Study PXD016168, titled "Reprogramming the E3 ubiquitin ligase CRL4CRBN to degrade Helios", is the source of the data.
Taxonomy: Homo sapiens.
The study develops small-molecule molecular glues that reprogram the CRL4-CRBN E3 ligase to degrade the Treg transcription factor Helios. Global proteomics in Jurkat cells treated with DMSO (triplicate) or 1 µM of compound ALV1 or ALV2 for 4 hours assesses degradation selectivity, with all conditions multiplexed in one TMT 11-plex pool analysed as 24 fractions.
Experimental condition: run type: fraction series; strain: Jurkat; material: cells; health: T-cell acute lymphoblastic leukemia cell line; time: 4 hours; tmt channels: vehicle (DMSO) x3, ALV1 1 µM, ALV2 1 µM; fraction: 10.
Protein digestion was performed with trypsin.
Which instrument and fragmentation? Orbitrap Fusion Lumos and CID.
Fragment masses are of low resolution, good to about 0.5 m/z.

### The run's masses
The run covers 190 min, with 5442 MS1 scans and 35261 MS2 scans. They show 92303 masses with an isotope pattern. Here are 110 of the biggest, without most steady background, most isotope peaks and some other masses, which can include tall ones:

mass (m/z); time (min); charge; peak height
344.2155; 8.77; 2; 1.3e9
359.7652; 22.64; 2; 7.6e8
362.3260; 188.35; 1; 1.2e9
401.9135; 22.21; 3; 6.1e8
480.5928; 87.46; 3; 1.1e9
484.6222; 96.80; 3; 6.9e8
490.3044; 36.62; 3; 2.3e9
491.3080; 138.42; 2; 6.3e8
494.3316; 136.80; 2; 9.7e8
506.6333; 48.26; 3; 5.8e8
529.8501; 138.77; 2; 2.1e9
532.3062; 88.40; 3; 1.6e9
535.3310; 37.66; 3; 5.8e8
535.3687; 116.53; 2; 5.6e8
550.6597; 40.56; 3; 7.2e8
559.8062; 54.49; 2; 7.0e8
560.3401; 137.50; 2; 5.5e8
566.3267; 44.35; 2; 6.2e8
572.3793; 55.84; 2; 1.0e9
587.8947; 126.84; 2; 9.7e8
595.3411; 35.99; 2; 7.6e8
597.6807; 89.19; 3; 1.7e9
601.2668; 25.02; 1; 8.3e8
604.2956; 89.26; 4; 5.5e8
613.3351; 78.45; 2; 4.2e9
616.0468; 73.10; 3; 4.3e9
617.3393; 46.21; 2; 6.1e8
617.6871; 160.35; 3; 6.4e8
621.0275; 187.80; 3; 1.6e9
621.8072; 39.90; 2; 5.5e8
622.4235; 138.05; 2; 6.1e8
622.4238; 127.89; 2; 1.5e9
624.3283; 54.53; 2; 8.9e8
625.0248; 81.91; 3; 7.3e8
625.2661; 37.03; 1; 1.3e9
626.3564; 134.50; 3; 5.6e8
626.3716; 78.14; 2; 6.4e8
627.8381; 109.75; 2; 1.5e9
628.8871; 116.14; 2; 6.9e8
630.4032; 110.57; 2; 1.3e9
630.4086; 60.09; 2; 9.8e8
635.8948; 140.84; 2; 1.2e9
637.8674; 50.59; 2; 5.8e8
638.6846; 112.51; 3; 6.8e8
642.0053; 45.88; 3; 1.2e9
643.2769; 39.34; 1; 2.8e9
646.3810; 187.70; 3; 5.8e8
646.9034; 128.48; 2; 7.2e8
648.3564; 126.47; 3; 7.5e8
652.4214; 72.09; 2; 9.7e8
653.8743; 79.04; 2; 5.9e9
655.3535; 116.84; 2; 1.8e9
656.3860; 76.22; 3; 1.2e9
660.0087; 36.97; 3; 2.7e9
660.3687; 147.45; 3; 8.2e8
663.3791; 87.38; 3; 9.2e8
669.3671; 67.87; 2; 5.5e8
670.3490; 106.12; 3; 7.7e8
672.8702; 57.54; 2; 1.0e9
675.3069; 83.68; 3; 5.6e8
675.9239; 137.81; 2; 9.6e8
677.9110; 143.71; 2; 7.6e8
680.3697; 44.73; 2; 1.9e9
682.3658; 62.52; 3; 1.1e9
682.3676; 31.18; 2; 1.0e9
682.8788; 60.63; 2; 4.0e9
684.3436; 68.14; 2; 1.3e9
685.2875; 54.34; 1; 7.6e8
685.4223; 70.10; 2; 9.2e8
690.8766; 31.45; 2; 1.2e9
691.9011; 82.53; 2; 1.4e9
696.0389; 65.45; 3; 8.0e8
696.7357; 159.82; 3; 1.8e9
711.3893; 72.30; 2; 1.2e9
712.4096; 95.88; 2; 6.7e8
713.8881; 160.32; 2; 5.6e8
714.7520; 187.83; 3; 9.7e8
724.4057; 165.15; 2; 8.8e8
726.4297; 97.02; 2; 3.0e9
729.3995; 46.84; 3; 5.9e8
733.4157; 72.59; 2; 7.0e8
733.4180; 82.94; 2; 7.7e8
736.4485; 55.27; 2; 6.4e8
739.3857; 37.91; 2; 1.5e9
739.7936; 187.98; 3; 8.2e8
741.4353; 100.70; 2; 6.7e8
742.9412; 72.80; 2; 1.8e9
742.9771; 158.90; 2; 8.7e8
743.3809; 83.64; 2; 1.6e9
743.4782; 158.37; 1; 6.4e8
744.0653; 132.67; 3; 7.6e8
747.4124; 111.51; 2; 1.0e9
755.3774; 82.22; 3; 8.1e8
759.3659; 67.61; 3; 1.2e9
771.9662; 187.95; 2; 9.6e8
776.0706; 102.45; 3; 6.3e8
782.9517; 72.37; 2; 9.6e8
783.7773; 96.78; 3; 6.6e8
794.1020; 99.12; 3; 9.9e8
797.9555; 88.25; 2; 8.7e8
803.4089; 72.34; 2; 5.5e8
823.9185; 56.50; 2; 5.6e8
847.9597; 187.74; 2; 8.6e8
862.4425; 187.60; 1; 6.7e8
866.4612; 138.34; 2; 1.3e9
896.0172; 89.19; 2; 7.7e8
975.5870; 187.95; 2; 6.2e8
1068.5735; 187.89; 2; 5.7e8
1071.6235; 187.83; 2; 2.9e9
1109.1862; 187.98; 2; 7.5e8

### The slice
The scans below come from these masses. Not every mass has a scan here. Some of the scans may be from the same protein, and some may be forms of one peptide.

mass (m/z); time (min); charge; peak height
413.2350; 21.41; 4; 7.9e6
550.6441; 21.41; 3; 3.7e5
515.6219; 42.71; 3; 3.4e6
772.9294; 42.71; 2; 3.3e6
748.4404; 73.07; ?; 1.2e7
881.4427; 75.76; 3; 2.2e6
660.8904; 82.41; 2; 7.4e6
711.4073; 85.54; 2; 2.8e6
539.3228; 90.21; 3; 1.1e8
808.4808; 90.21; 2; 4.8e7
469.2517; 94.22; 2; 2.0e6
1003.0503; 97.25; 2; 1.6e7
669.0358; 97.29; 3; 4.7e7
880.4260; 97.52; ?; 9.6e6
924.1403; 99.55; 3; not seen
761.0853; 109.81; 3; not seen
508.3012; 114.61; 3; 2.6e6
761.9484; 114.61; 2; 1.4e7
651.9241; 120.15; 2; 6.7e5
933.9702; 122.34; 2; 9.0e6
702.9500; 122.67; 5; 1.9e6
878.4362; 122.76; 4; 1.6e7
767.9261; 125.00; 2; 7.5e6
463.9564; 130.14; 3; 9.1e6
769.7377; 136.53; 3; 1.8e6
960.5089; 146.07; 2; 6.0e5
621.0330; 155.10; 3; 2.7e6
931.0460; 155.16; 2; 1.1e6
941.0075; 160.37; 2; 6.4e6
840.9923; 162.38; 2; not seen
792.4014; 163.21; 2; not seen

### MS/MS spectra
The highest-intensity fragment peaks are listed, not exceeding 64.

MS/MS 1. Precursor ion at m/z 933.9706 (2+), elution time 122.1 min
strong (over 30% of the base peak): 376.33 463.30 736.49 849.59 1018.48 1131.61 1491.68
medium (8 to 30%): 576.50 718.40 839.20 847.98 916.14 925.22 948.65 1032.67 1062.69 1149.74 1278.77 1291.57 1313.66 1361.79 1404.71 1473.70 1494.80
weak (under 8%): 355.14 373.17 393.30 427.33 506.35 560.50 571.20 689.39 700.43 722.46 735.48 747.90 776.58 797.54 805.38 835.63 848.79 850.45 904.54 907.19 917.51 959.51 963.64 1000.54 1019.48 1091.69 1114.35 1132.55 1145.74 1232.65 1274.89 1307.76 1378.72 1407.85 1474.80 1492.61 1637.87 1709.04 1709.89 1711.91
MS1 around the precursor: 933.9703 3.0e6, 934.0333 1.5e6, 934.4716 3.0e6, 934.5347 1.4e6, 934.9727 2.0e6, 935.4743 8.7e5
Interpreted peaks: -
Candidate peptides: unknown

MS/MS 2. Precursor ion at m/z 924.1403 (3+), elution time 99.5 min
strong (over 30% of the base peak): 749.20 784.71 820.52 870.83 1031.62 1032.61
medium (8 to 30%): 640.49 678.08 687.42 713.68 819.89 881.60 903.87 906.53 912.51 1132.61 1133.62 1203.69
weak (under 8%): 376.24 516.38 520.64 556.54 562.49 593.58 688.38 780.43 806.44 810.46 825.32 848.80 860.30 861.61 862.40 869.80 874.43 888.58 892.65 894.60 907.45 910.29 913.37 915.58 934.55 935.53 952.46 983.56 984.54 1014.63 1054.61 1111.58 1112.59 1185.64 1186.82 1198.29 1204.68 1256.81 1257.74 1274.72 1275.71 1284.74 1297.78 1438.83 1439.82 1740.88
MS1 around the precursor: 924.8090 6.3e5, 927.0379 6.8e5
Interpreted peaks:
  376.24 y1
  562.49 y2
  806.44 y4
  934.55 y6
  1031.62 y7
  516.38 y7++
  1132.61 y8
  1203.69 y9
  1274.72 y10
  687.42 b5
  912.51 b8
  983.56 b9
  1111.58 b11
  1297.78 b13
  678.08 b14++
  713.68 b15++
  749.20 b16++
  784.71 b17++
  819.89 b18++
  870.83 b19++
  1014.63 y7-NH3
  1185.64 y9-H2O
  1256.81 y10-H2O
  640.49 b13-H2O++
  861.61 b19-H2O++
  688.38 b5 13C
  913.37 b8 13C
  935.53 y6 13C
  1032.61 y7 13C
  1133.62 y8 13C
  1186.82 y9-H2O 13C
  1204.68 y9 13C
  1275.71 y10 13C
Candidate peptides:
  (tmt)-EGEAAPGAAGASVGAAAATPGAEDWK(tmt) (99%)

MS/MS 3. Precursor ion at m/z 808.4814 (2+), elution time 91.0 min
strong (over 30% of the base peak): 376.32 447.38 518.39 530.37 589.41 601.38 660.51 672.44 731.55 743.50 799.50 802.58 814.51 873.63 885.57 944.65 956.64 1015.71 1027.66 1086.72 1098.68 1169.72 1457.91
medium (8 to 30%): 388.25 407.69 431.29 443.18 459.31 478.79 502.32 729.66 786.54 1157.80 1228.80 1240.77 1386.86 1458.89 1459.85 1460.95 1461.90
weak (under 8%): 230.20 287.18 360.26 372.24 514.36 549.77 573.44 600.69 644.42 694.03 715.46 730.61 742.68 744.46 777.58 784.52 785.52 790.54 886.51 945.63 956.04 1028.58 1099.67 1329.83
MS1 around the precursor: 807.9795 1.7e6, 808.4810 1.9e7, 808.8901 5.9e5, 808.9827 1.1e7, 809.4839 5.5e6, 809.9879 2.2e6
Interpreted peaks:
  376.32 y1
  447.38 y2
  518.39 y3
  589.41 y4
  660.51 y5
  731.55 y6
  802.58 y7
  873.63 y8
  944.65 y9
  1015.71 y10
  1086.72 y11
  1157.80 y12
  1228.80 y13
  388.25 b2
  459.31 b3
  530.37 b4
  601.38 b5
  672.44 b6
  743.50 b7
  814.51 b8
  885.57 b9
  956.64 b10
  1027.66 b11
  1098.68 b12
  1169.72 b13
  1240.77 b14
  784.52 y7-H2O
  785.52 y7-NH3
  360.26 a2
  431.29 a3
  502.32 a4
  573.44 a5
  644.42 a6
  715.46 a7
  786.54 a8
  799.50 precursor-H2O++
  744.46 b7 13C
  886.51 b9 13C
  945.63 y9 13C
  1028.58 b11 13C
  1099.67 b12 13C
Candidate peptides:
  (tmt)-SAAAAAAAAAAAAAK(tmt) (99%)

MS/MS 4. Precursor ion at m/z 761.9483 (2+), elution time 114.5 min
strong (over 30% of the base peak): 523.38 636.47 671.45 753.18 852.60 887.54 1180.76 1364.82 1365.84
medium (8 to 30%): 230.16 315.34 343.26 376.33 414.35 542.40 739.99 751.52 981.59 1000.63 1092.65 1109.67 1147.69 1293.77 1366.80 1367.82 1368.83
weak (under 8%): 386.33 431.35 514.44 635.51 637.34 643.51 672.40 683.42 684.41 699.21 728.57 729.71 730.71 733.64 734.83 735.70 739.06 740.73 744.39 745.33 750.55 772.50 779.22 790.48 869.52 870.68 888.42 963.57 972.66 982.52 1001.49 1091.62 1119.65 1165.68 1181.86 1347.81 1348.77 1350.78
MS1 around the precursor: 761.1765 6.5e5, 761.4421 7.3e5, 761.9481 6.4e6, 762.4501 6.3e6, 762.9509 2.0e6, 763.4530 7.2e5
Interpreted peaks:
  376.33 y1
  523.38 y2
  636.47 y3
  751.52 y4
  852.60 y5
  981.59 y6
  1109.67 y7
  1180.76 y8
  343.26 b1
  414.35 b2
  542.40 b3
  671.45 b4
  772.50 b5
  887.54 b6
  1000.63 b7
  1147.69 b8
  733.64 y4-H2O
  963.57 y6-H2O
  1091.62 y7-H2O
  1092.65 y7-NH3
  869.52 b6-H2O
  315.34 a1
  386.33 a2
  514.44 a3
  643.51 a4
  1119.65 a8
  753.18 precursor-H2O++
  637.34 y3 13C
  672.40 b4 13C
  734.83 y4-H2O 13C
  888.42 b6 13C
  1001.49 b7 13C
  1181.86 y8 13C
Candidate peptides:
  (tmt)-LAQETDIFK(tmt) (99%)

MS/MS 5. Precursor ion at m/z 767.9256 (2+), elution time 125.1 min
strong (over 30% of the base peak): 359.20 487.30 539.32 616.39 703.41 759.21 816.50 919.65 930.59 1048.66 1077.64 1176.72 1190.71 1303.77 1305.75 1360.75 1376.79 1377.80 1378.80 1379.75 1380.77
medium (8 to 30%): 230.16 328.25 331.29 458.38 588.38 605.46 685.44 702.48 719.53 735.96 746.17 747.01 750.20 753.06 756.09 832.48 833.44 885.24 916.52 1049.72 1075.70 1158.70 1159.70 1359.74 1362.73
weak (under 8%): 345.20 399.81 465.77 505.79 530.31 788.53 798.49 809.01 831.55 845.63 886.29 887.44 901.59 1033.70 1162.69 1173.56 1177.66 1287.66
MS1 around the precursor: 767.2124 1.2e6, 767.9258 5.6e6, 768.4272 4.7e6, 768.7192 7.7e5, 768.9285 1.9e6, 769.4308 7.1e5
Interpreted peaks:
  345.20 y3
  458.38 y4
  605.46 y5
  719.53 y6
  832.48 y7
  919.65 y8
  1048.66 y9
  1176.72 y10
  359.20 b1
  487.30 b2
  616.39 b3
  703.41 b4
  816.50 b5
  930.59 b6
  1077.64 b7
  1190.71 b8
  1303.77 b9
  1360.75 b10
  328.25 y3-NH3
  702.48 y6-NH3
  901.59 y8-H2O
  1158.70 y10-H2O
  1159.70 y10-NH3
  685.44 b4-H2O
  798.49 b5-H2O
  1173.56 b8-NH3
  331.29 a1
  588.38 a3
  788.53 a5
  1162.69 a8
  759.21 precursor-H2O++
  833.44 y7 13C
  1049.72 y9 13C
  1177.66 y10 13C
Candidate peptides:
  (tmt)-EQESLNFLIGR (99%)

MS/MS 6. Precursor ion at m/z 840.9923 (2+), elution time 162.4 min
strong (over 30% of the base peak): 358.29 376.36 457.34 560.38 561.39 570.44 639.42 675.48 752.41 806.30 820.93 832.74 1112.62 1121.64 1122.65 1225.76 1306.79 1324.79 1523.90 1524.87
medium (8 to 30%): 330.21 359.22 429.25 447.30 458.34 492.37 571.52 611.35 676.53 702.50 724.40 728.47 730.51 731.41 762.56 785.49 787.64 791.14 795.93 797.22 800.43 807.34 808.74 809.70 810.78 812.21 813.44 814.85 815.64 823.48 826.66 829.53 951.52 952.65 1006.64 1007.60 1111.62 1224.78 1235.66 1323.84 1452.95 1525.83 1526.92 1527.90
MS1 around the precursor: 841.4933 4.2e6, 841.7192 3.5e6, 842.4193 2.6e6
Interpreted peaks:
  376.36 y1
  447.30 y2
  560.38 y3
  675.48 y4
  951.52 y6
  1111.62 y7
  1224.78 y8
  1323.84 y9
  358.29 b1
  457.34 b2
  570.44 b3
  730.51 b4
  1006.64 b6
  1121.64 b7
  1306.79 y9-NH3
  330.21 a1
  702.50 a4
  429.25 a2 or y2-H2O
  458.34 b2 13C
  571.52 b3 13C
Candidate peptides:
  (tmt)-QVLC(cam)LYDLAK(tmt) (99%)

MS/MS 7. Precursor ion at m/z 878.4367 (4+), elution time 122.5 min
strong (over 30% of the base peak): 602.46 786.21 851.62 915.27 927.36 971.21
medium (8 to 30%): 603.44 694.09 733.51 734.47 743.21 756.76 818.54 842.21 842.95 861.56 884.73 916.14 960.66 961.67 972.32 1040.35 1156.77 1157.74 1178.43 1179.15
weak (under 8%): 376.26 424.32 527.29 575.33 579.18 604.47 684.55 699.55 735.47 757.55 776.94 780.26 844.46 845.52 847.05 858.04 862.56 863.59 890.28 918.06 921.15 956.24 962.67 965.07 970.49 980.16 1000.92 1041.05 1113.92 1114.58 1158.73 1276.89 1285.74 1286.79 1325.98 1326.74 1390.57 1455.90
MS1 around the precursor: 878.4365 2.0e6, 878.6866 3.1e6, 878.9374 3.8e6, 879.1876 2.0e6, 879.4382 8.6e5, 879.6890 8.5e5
Interpreted peaks:
  376.26 y1
  602.46 y3
  733.51 y4
  861.56 y5
  960.66 y6
  1156.77 y8
  1285.74 y9
  842.21 y12++
  1000.92 y15++
  575.33 b3
  756.76 b9++
  915.27 b12++
  1040.35 b14++
  694.09 b14+++
  1178.43 b16++
  818.54 b17+++
  1325.98 b19++
  844.46 y5-NH3
  603.44 y3 13C
  734.47 y4 13C
  862.56 y5 13C
  1157.74 y8 13C
Candidate peptides:
  (tmt)-DDDAYK(tmt)TEDSDDIHFEPVVQMPEK(tmt) (99%)

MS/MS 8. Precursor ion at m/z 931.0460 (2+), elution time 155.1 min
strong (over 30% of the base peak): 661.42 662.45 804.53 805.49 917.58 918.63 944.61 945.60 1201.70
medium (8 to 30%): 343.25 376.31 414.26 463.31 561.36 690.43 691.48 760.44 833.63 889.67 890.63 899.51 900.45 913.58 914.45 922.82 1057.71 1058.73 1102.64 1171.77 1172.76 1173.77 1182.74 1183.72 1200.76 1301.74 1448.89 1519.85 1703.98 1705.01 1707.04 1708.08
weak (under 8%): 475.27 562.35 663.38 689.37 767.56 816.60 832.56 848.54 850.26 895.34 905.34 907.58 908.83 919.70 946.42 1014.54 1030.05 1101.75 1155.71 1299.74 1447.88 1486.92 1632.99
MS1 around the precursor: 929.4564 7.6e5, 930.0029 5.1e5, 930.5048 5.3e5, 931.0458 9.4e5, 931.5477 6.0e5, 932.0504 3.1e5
Interpreted peaks:
  376.31 y1
  463.31 y2
  661.42 y4
  760.44 y5
  944.61 y7
  1057.71 y8
  1171.77 y9
  1447.88 y11
  343.25 b1
  414.26 b2
  561.36 b3
  690.43 b4
  804.53 b5
  917.58 b6
  1014.54 b7
  1101.75 b8
  1200.76 b9
  899.51 b6-H2O
  1182.74 b9-H2O
  1183.72 b9-NH3
  1172.76 a9
  562.35 b3 13C
  900.45 b6-H2O 13C
Candidate peptides:
  (tmt)-LAFENLPSVPTSK(tmt) (99%)

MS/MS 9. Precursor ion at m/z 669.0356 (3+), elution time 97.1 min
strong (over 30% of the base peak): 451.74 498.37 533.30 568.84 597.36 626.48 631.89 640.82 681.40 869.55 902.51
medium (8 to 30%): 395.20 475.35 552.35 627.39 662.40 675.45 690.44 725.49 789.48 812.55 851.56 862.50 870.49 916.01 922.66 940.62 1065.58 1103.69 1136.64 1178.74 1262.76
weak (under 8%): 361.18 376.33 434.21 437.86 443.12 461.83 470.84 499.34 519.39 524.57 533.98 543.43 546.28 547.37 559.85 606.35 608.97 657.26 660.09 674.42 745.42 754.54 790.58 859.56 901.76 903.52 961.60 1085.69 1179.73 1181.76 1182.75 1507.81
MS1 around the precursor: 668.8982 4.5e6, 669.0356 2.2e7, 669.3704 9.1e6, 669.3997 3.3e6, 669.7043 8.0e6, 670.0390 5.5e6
Interpreted peaks:
  498.37 y4
  626.48 y5
  725.49 y6
  812.55 y7
  869.55 y8
  940.62 y9
  470.84 y9++
  1103.69 y10
  552.35 y10++
  608.97 y11++
  546.28 b3
  674.42 b4
  789.48 b5
  395.20 b5++
  902.51 b6
  451.74 b6++
  1065.58 b7
  533.30 b7++
  1136.64 b8
  568.84 b8++
  597.36 b9++
  640.82 b10++
  690.44 b11++
  1507.81 b12
  754.54 b12++
  859.56 b14++
  916.01 b15++
  851.56 y8-H2O
  461.83 y9-H2O++
  1085.69 y10-H2O
  543.43 y10-H2O++
  559.85 b8-H2O++
  1262.76 b10-H2O
  631.89 b10-H2O++
  681.40 b11-H2O++
  745.42 b12-H2O++
  499.34 y4 13C
  627.39 y5 13C
  790.58 b5 13C
  870.49 y8 13C
  903.52 b6 13C
Candidate peptides:
  (tmt)-STQQDIYAGSVQPILR (99%)

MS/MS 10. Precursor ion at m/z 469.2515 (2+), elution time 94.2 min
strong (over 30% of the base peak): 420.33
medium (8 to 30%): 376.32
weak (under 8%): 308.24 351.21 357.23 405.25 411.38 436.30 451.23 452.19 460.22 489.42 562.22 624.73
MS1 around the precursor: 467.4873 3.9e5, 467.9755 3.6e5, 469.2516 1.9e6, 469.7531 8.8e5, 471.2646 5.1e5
Interpreted peaks: -
Candidate peptides: no peptide assigned

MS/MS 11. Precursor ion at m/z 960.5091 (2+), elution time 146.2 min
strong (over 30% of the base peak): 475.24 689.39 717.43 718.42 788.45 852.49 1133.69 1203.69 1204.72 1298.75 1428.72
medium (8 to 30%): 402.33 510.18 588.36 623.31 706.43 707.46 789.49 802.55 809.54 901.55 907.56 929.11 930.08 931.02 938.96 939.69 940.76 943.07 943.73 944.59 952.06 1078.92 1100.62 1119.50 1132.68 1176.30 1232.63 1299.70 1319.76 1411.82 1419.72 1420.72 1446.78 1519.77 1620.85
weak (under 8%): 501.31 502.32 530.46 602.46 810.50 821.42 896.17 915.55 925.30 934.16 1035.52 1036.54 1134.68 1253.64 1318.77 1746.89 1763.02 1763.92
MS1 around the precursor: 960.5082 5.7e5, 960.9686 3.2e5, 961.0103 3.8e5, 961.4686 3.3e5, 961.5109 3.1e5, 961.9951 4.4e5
Interpreted peaks:
  809.54 y6
  1035.52 y8
  1132.68 y9
  1203.69 y10
  1318.77 y11
  1419.72 y12
  402.33 b2
  501.31 b3
  602.46 b4
  717.43 b5
  788.45 b6
  1253.64 b10-H2O
  689.39 a5
  718.42 b5 13C
  1036.54 y8 13C
Candidate peptides:
  (tmt)-ATVTDAPPEC(cam)FLTLR (99%)

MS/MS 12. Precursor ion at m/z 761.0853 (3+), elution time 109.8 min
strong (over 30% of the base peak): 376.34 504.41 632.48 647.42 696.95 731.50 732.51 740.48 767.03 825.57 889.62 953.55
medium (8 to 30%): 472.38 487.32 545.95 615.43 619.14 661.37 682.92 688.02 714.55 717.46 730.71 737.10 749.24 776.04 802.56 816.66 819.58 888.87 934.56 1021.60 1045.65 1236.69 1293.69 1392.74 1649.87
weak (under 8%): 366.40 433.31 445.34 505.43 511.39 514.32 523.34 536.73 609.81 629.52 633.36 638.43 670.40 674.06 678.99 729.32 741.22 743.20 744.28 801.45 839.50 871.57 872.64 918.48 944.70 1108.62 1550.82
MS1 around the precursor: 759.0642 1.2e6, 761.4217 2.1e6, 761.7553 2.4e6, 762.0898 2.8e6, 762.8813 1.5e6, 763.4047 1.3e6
Interpreted peaks:
  376.34 y1
  504.41 y2
  632.48 y3
  731.50 y4
  366.40 y4++
  802.56 y5
  889.62 y6
  445.34 y6++
  1045.65 y8
  523.34 y8++
  472.38 b2
  819.58 b5
  934.56 b6
  1021.60 b7
  1108.62 b8
  1236.69 b9
  619.14 b9++
  1293.69 b10
  647.42 b10++
  1392.74 b11
  696.95 b11++
  740.48 b12++
  1550.82 b13
  1649.87 b14
  825.57 b14++
  953.55 b16++
  487.32 y2-NH3
  615.43 y3-NH3
  871.57 y6-H2O
  872.64 y6-NH3
  514.32 y8-H2O++
  801.45 b5-H2O
  545.95 b8-H2O++
  609.81 b9-H2O++
  638.43 b10-H2O++
  688.02 b11-H2O++
  816.66 b14-H2O++
  944.70 b16-H2O++
  714.55 b4-H2O or y4-NH3
  505.43 y2 13C
  633.36 y3 13C
Candidate peptides:
  (tmt)-EIFISDSSQGVSAVQQK(tmt) (99%)

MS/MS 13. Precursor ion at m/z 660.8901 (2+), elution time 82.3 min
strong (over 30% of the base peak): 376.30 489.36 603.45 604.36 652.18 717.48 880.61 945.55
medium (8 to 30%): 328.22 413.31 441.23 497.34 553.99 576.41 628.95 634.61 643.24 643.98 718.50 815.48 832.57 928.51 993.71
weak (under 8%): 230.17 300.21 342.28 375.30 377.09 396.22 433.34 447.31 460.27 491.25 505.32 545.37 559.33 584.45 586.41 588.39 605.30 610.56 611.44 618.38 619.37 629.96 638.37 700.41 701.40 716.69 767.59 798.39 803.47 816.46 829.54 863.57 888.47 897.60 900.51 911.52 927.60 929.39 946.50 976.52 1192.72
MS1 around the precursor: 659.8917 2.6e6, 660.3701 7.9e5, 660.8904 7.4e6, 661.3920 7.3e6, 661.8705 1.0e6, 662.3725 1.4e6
Interpreted peaks:
  376.30 y1
  489.36 y2
  603.45 y3
  717.48 y4
  880.61 y5
  993.71 y6
  497.34 y6++
  553.99 y7++
  328.22 b3
  441.23 b4
  832.57 b7
  945.55 b8
  863.57 y5-NH3
  976.52 y6-NH3
  701.40 b6-NH3
  815.48 b7-NH3
  927.60 b8-H2O
  928.51 b8-NH3
  300.21 a3
  413.31 a4
  576.41 a5
  652.18 precursor-H2O++
  816.46 b7-NH3 13C
  929.39 b8-NH3 13C
  946.50 b8 13C
Candidate peptides:
  VDILYNNIK(tmt) (99%)

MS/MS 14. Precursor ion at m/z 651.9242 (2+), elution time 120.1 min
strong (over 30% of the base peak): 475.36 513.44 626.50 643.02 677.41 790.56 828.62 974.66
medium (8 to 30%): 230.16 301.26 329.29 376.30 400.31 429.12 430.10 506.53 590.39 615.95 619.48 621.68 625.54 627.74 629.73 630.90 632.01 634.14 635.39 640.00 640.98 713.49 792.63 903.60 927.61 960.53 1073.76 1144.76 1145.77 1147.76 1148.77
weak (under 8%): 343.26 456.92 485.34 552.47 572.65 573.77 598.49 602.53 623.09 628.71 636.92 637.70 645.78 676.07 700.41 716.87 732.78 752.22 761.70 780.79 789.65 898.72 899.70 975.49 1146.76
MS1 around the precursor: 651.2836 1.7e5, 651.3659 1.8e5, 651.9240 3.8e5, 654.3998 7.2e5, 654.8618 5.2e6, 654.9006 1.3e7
Interpreted peaks:
  376.30 y1
  475.36 y2
  590.39 y3
  677.41 y4
  790.56 y5
  903.60 y6
  974.66 y7
  329.29 b1
  400.31 b2
  513.44 b3
  626.50 b4
  713.49 b5
  828.62 b6
  927.61 b7
  301.26 a1
  485.34 a3
  598.49 a4
  643.02 precursor-H2O++
  975.49 y7 13C
Candidate peptides:
  (tmt)-VALLSDVK(tmt) (99%)

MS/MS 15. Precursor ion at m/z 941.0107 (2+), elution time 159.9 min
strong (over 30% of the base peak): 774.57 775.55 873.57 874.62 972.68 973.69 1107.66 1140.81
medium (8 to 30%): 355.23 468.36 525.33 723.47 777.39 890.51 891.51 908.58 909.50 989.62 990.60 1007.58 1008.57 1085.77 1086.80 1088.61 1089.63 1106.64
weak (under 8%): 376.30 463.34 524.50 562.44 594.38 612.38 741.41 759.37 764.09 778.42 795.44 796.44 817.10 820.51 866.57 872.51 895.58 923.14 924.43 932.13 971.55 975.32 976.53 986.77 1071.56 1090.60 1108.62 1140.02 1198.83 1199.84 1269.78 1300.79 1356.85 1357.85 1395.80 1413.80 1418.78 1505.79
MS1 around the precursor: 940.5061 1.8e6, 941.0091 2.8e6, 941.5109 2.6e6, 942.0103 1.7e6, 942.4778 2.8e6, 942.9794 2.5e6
Interpreted peaks: -
Candidate peptides: unidentified

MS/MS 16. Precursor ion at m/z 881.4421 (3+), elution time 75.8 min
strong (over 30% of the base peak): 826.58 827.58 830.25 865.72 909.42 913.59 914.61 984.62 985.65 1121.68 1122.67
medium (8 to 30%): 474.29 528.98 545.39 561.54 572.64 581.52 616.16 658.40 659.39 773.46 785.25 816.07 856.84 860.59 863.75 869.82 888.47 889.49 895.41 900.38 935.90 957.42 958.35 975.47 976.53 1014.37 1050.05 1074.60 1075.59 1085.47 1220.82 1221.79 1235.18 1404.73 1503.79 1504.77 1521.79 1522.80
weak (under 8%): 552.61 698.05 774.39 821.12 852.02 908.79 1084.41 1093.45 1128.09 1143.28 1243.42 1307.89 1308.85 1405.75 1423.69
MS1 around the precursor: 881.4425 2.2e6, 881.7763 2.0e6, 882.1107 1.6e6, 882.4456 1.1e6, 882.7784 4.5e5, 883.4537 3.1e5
Interpreted peaks:
  826.58 y8
  913.59 y9
  984.62 y10
  1121.68 y11
  561.54 y11++
  1220.82 y12
  1307.89 y13
  698.05 y14++
  785.25 y16++
  935.90 y19++
  1085.47 y22++
  474.29 b2
  658.40 b4
  773.46 b5
  888.47 b6
  975.47 b7
  1074.60 b8
  581.52 b9++
  1521.79 b13
  830.25 b14++
  865.72 b15++
  909.42 b16++
  1014.37 b18++
  1404.73 b12-H2O
  1503.79 b13-H2O
  821.12 b14-H2O++
  545.39 y5 or b3
  957.42 b17++ or b7-H2O
  774.39 b5 13C
  827.58 y8 13C
  914.61 y9 13C
  976.53 b7 13C
  1075.59 b8 13C
  1221.79 y12 13C
  1405.75 b12-H2O 13C
  1504.77 b13-H2O 13C
  1522.80 b13 13C
Candidate peptides:
  (tmt)-EDALDDSVSSSSVHASPLASSPVR (99%)

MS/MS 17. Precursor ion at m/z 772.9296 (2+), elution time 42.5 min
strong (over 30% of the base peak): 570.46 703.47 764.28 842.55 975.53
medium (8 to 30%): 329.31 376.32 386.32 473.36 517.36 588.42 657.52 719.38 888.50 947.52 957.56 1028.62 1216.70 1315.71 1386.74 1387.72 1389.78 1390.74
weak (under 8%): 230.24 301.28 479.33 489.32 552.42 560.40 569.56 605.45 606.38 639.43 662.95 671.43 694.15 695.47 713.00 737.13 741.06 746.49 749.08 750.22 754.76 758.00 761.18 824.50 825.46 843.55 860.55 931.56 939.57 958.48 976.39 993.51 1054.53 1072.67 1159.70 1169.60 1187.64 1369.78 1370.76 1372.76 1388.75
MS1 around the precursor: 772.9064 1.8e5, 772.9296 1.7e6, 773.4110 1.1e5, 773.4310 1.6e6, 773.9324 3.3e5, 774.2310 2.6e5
Interpreted peaks:
  376.32 y1
  473.36 y2
  570.46 y3
  657.52 y4
  842.55 y6
  957.56 y7
  479.33 y7++
  1028.62 y8
  1159.70 y9
  1216.70 y10
  329.31 b1
  386.32 b2
  517.36 b3
  588.42 b4
  703.47 b5
  888.50 b7
  975.53 b8
  1072.67 b9
  1169.60 b10
  552.42 y3-H2O
  639.43 y4-H2O
  824.50 y6-H2O
  825.46 y6-NH3
  939.57 y7-H2O
  1054.53 b9-H2O
  301.28 a1
  489.32 a3
  560.40 a4
  746.49 a6
  860.55 a7
  947.52 a8
  764.28 precursor-H2O++
  843.55 y6 13C
  976.39 b8 13C
Candidate peptides:
  (tmt)-VGMADANSPPK(tmt) (99%)

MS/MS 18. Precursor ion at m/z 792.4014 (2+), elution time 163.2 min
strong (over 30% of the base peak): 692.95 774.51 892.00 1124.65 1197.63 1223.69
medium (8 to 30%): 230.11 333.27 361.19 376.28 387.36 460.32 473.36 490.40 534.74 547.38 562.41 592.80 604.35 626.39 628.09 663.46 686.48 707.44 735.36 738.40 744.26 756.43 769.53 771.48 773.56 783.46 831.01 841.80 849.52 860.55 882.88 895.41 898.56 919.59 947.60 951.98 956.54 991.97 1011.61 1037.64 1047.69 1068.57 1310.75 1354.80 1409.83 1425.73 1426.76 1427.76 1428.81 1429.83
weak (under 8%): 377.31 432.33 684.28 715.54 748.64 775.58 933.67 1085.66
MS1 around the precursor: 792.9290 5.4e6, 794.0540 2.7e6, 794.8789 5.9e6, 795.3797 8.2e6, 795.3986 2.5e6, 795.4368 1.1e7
Interpreted peaks:
  898.56 y7
  1011.61 y8
  1124.65 y9
  686.48 b4
  1409.83 b10
  432.33 a2
  773.56 a5
  460.32 y4 or b2
Candidate peptides:
  (tmt)-TEILDYC(cam)PSTR (90%)

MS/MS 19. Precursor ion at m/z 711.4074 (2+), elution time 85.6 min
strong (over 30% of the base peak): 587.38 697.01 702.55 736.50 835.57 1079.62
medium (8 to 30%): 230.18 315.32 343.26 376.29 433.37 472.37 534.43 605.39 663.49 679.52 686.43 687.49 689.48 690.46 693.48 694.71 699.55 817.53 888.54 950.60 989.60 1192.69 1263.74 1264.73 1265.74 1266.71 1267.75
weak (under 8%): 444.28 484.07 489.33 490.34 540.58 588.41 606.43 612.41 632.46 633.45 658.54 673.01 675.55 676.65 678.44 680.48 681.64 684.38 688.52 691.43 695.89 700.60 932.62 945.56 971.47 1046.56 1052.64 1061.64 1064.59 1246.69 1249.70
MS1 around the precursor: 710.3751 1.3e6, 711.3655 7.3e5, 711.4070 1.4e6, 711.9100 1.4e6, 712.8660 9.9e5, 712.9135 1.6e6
Interpreted peaks:
  376.29 y1
  433.37 y2
  534.43 y3
  605.39 y4
  736.50 y5
  835.57 y6
  950.60 y7
  1079.62 y8
  540.58 y8++
  343.26 b1
  472.37 b2
  587.38 b3
  686.43 b4
  817.53 b5
  888.54 b6
  989.60 b7
  1046.56 b8
  932.62 y7-H2O
  1061.64 y8-H2O
  315.32 a1
  444.28 a2
  658.54 a4
  702.55 precursor-H2O++
  606.43 y4 13C
Candidate peptides:
  (tmt)-IEDVMATGK(tmt) (99%)

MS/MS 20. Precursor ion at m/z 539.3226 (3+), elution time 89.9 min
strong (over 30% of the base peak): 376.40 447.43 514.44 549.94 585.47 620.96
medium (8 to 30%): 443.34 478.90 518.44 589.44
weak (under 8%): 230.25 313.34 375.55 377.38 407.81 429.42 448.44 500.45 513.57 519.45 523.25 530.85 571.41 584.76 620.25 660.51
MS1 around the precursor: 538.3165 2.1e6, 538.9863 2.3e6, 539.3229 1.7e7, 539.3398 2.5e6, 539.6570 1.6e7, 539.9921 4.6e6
The same neutral mass as scan 3, at another charge. Shared peaks include that scan's y1, y2, y3, y4 and y5.
Interpreted peaks:
  376.40 y1
  447.43 y2
  518.44 y3
  589.44 y4
  660.51 y5
  407.81 b8++
  443.34 b9++
  478.90 b10++
  514.44 b11++
  549.94 b12++
  585.47 b13++
  620.96 b14++
  429.42 y2-H2O
  500.45 y3-H2O
  377.38 y1 13C
  448.44 y2 13C
  519.45 y3 13C
Candidate peptides:
  (tmt)-SAAAAAAAAAAAAAK(tmt) (90%)

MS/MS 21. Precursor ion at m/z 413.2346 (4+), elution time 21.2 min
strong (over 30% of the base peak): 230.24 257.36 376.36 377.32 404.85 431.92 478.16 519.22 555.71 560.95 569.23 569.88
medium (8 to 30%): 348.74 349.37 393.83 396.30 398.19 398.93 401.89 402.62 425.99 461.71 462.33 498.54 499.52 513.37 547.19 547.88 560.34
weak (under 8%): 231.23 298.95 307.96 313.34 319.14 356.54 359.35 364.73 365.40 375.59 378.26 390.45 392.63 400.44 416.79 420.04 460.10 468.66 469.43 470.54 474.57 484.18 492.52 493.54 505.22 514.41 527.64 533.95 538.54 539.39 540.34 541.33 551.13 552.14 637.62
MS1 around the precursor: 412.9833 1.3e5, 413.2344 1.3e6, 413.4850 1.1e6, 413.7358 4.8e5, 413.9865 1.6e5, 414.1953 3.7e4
Interpreted peaks:
  376.36 y1
  513.37 y2
  257.36 y2++
  478.16 y6++
  555.71 y7++
  540.34 b2
  348.74 b3++
  461.71 b5++
  519.22 b6++
  569.23 b7++
  560.34 b7-H2O++
Candidate peptides:
  (tmt)-FYRPENTHK(tmt) (99%)

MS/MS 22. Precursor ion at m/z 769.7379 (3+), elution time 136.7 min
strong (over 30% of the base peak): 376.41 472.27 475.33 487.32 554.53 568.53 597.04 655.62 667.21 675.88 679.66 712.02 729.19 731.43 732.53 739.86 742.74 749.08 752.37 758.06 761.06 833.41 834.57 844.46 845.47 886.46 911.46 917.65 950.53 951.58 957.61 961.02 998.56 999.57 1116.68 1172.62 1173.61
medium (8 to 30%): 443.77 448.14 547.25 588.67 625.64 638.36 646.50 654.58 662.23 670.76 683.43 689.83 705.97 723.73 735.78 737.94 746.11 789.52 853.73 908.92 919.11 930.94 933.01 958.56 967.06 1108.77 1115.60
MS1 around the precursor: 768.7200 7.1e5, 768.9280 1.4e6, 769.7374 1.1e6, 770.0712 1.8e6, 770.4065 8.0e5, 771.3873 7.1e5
Interpreted peaks:
  487.32 y5
  731.43 y7
  844.46 y8
  957.61 y9
  1115.60 y11
  1172.62 y12
  472.27 b2
  683.43 b4
  998.56 b7
  568.53 b8++
  597.04 b9++
  625.64 b10++
  675.88 b11++
  732.53 b12++
  853.73 b14++
  646.50 y13-H2O++
  655.62 y13++ or y19+++
  999.57 b7 13C
Candidate peptides:
  (tmt)-LEPNSPMHGGTLLEDVVGGR (99%)

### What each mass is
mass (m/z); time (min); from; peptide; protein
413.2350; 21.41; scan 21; (tmt)-FYRPENTHK(tmt); DNMT1
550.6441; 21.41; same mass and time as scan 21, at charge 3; (tmt)-FYRPENTHK(tmt); DNMT1
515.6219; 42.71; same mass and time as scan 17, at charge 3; (tmt)-VGMADANSPPK(tmt); DNMT1
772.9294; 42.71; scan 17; (tmt)-VGMADANSPPK(tmt); DNMT1
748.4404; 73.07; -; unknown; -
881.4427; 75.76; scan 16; (tmt)-EDALDDSVSSSSVHASPLASSPVR; RANBP2 (or a close relative)
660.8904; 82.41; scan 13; VDILYNNIK(tmt); SUPT16H
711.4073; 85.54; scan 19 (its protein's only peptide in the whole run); (tmt)-IEDVMATGK(tmt); KIF1B (rests on one peptide)
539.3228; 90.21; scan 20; (tmt)-SAAAAAAAAAAAAAK(tmt); HMX3
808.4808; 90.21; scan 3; (tmt)-SAAAAAAAAAAAAAK(tmt); HMX3
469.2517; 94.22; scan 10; unknown; -
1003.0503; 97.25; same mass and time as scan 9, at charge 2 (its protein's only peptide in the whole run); (tmt)-STQQDIYAGSVQPILR; KIF22 (rests on one peptide)
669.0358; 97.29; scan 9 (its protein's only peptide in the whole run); (tmt)-STQQDIYAGSVQPILR; KIF22 (rests on one peptide)
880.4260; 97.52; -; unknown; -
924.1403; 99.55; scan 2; (tmt)-EGEAAPGAAGASVGAAAATPGAEDWK(tmt); HMX3
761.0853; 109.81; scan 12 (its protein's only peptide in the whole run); (tmt)-EIFISDSSQGVSAVQQK(tmt); CEP120 (rests on one peptide)
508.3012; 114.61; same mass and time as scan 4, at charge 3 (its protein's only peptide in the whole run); (tmt)-LAQETDIFK(tmt); FSAF1 (rests on one peptide)
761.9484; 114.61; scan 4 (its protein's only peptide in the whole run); (tmt)-LAQETDIFK(tmt); FSAF1 (rests on one peptide)
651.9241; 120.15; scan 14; (tmt)-VALLSDVK(tmt); NUP42
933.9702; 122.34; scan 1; unknown; -
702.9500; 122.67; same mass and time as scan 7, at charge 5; (tmt)-DDDAYK(tmt)TEDSDDIHFEPVVQMPEK(tmt); RANBP2 (or a close relative)
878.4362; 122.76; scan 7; (tmt)-DDDAYK(tmt)TEDSDDIHFEPVVQMPEK(tmt); RANBP2 (or a close relative)
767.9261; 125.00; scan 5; (tmt)-EQESLNFLIGR; SPG11
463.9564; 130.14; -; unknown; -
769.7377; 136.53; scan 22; (tmt)-LEPNSPMHGGTLLEDVVGGR; HAUS6
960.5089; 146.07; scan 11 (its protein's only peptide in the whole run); (tmt)-ATVTDAPPEC(cam)FLTLR; DPP3 (rests on one peptide)
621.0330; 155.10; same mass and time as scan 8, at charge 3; (tmt)-LAFENLPSVPTSK(tmt); SPG11
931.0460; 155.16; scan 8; (tmt)-LAFENLPSVPTSK(tmt); SPG11
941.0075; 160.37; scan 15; unknown; -
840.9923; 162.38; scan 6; (tmt)-QVLC(cam)LYDLAK(tmt); SPG11
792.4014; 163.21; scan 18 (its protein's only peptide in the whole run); (tmt)-TEILDYC(cam)PSTR; RND1 (rests on one peptide)

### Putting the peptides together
- Scans 2, 3 and 20: 2 peptides of Homeobox protein HMX3 (HMX3, A6NHT5). These scans cover residues 60-74 and 188-213 of its 357 residues.
- Scans 5, 6 and 8: 3 peptides of Spatacsin (SPG11, Q96JI7). These scans cover residues 1405-1417, 1874-1884 and 1993-2002 of its 2443 residues.
- Scans 7 and 16: 2 peptides of E3 SUMO-protein ligase RanBP2 (RANBP2, P49792). These scans cover residues 1999-2022 and 2231-2254 of its 3224 residues. Each could also come from a close relative.
- Scans 17 and 21: 2 peptides of DNA (cytosine-5)-methyltransferase 1 (DNMT1, P26358). These scans cover residues 120-130 and 1021-1029 of its 1616 residues.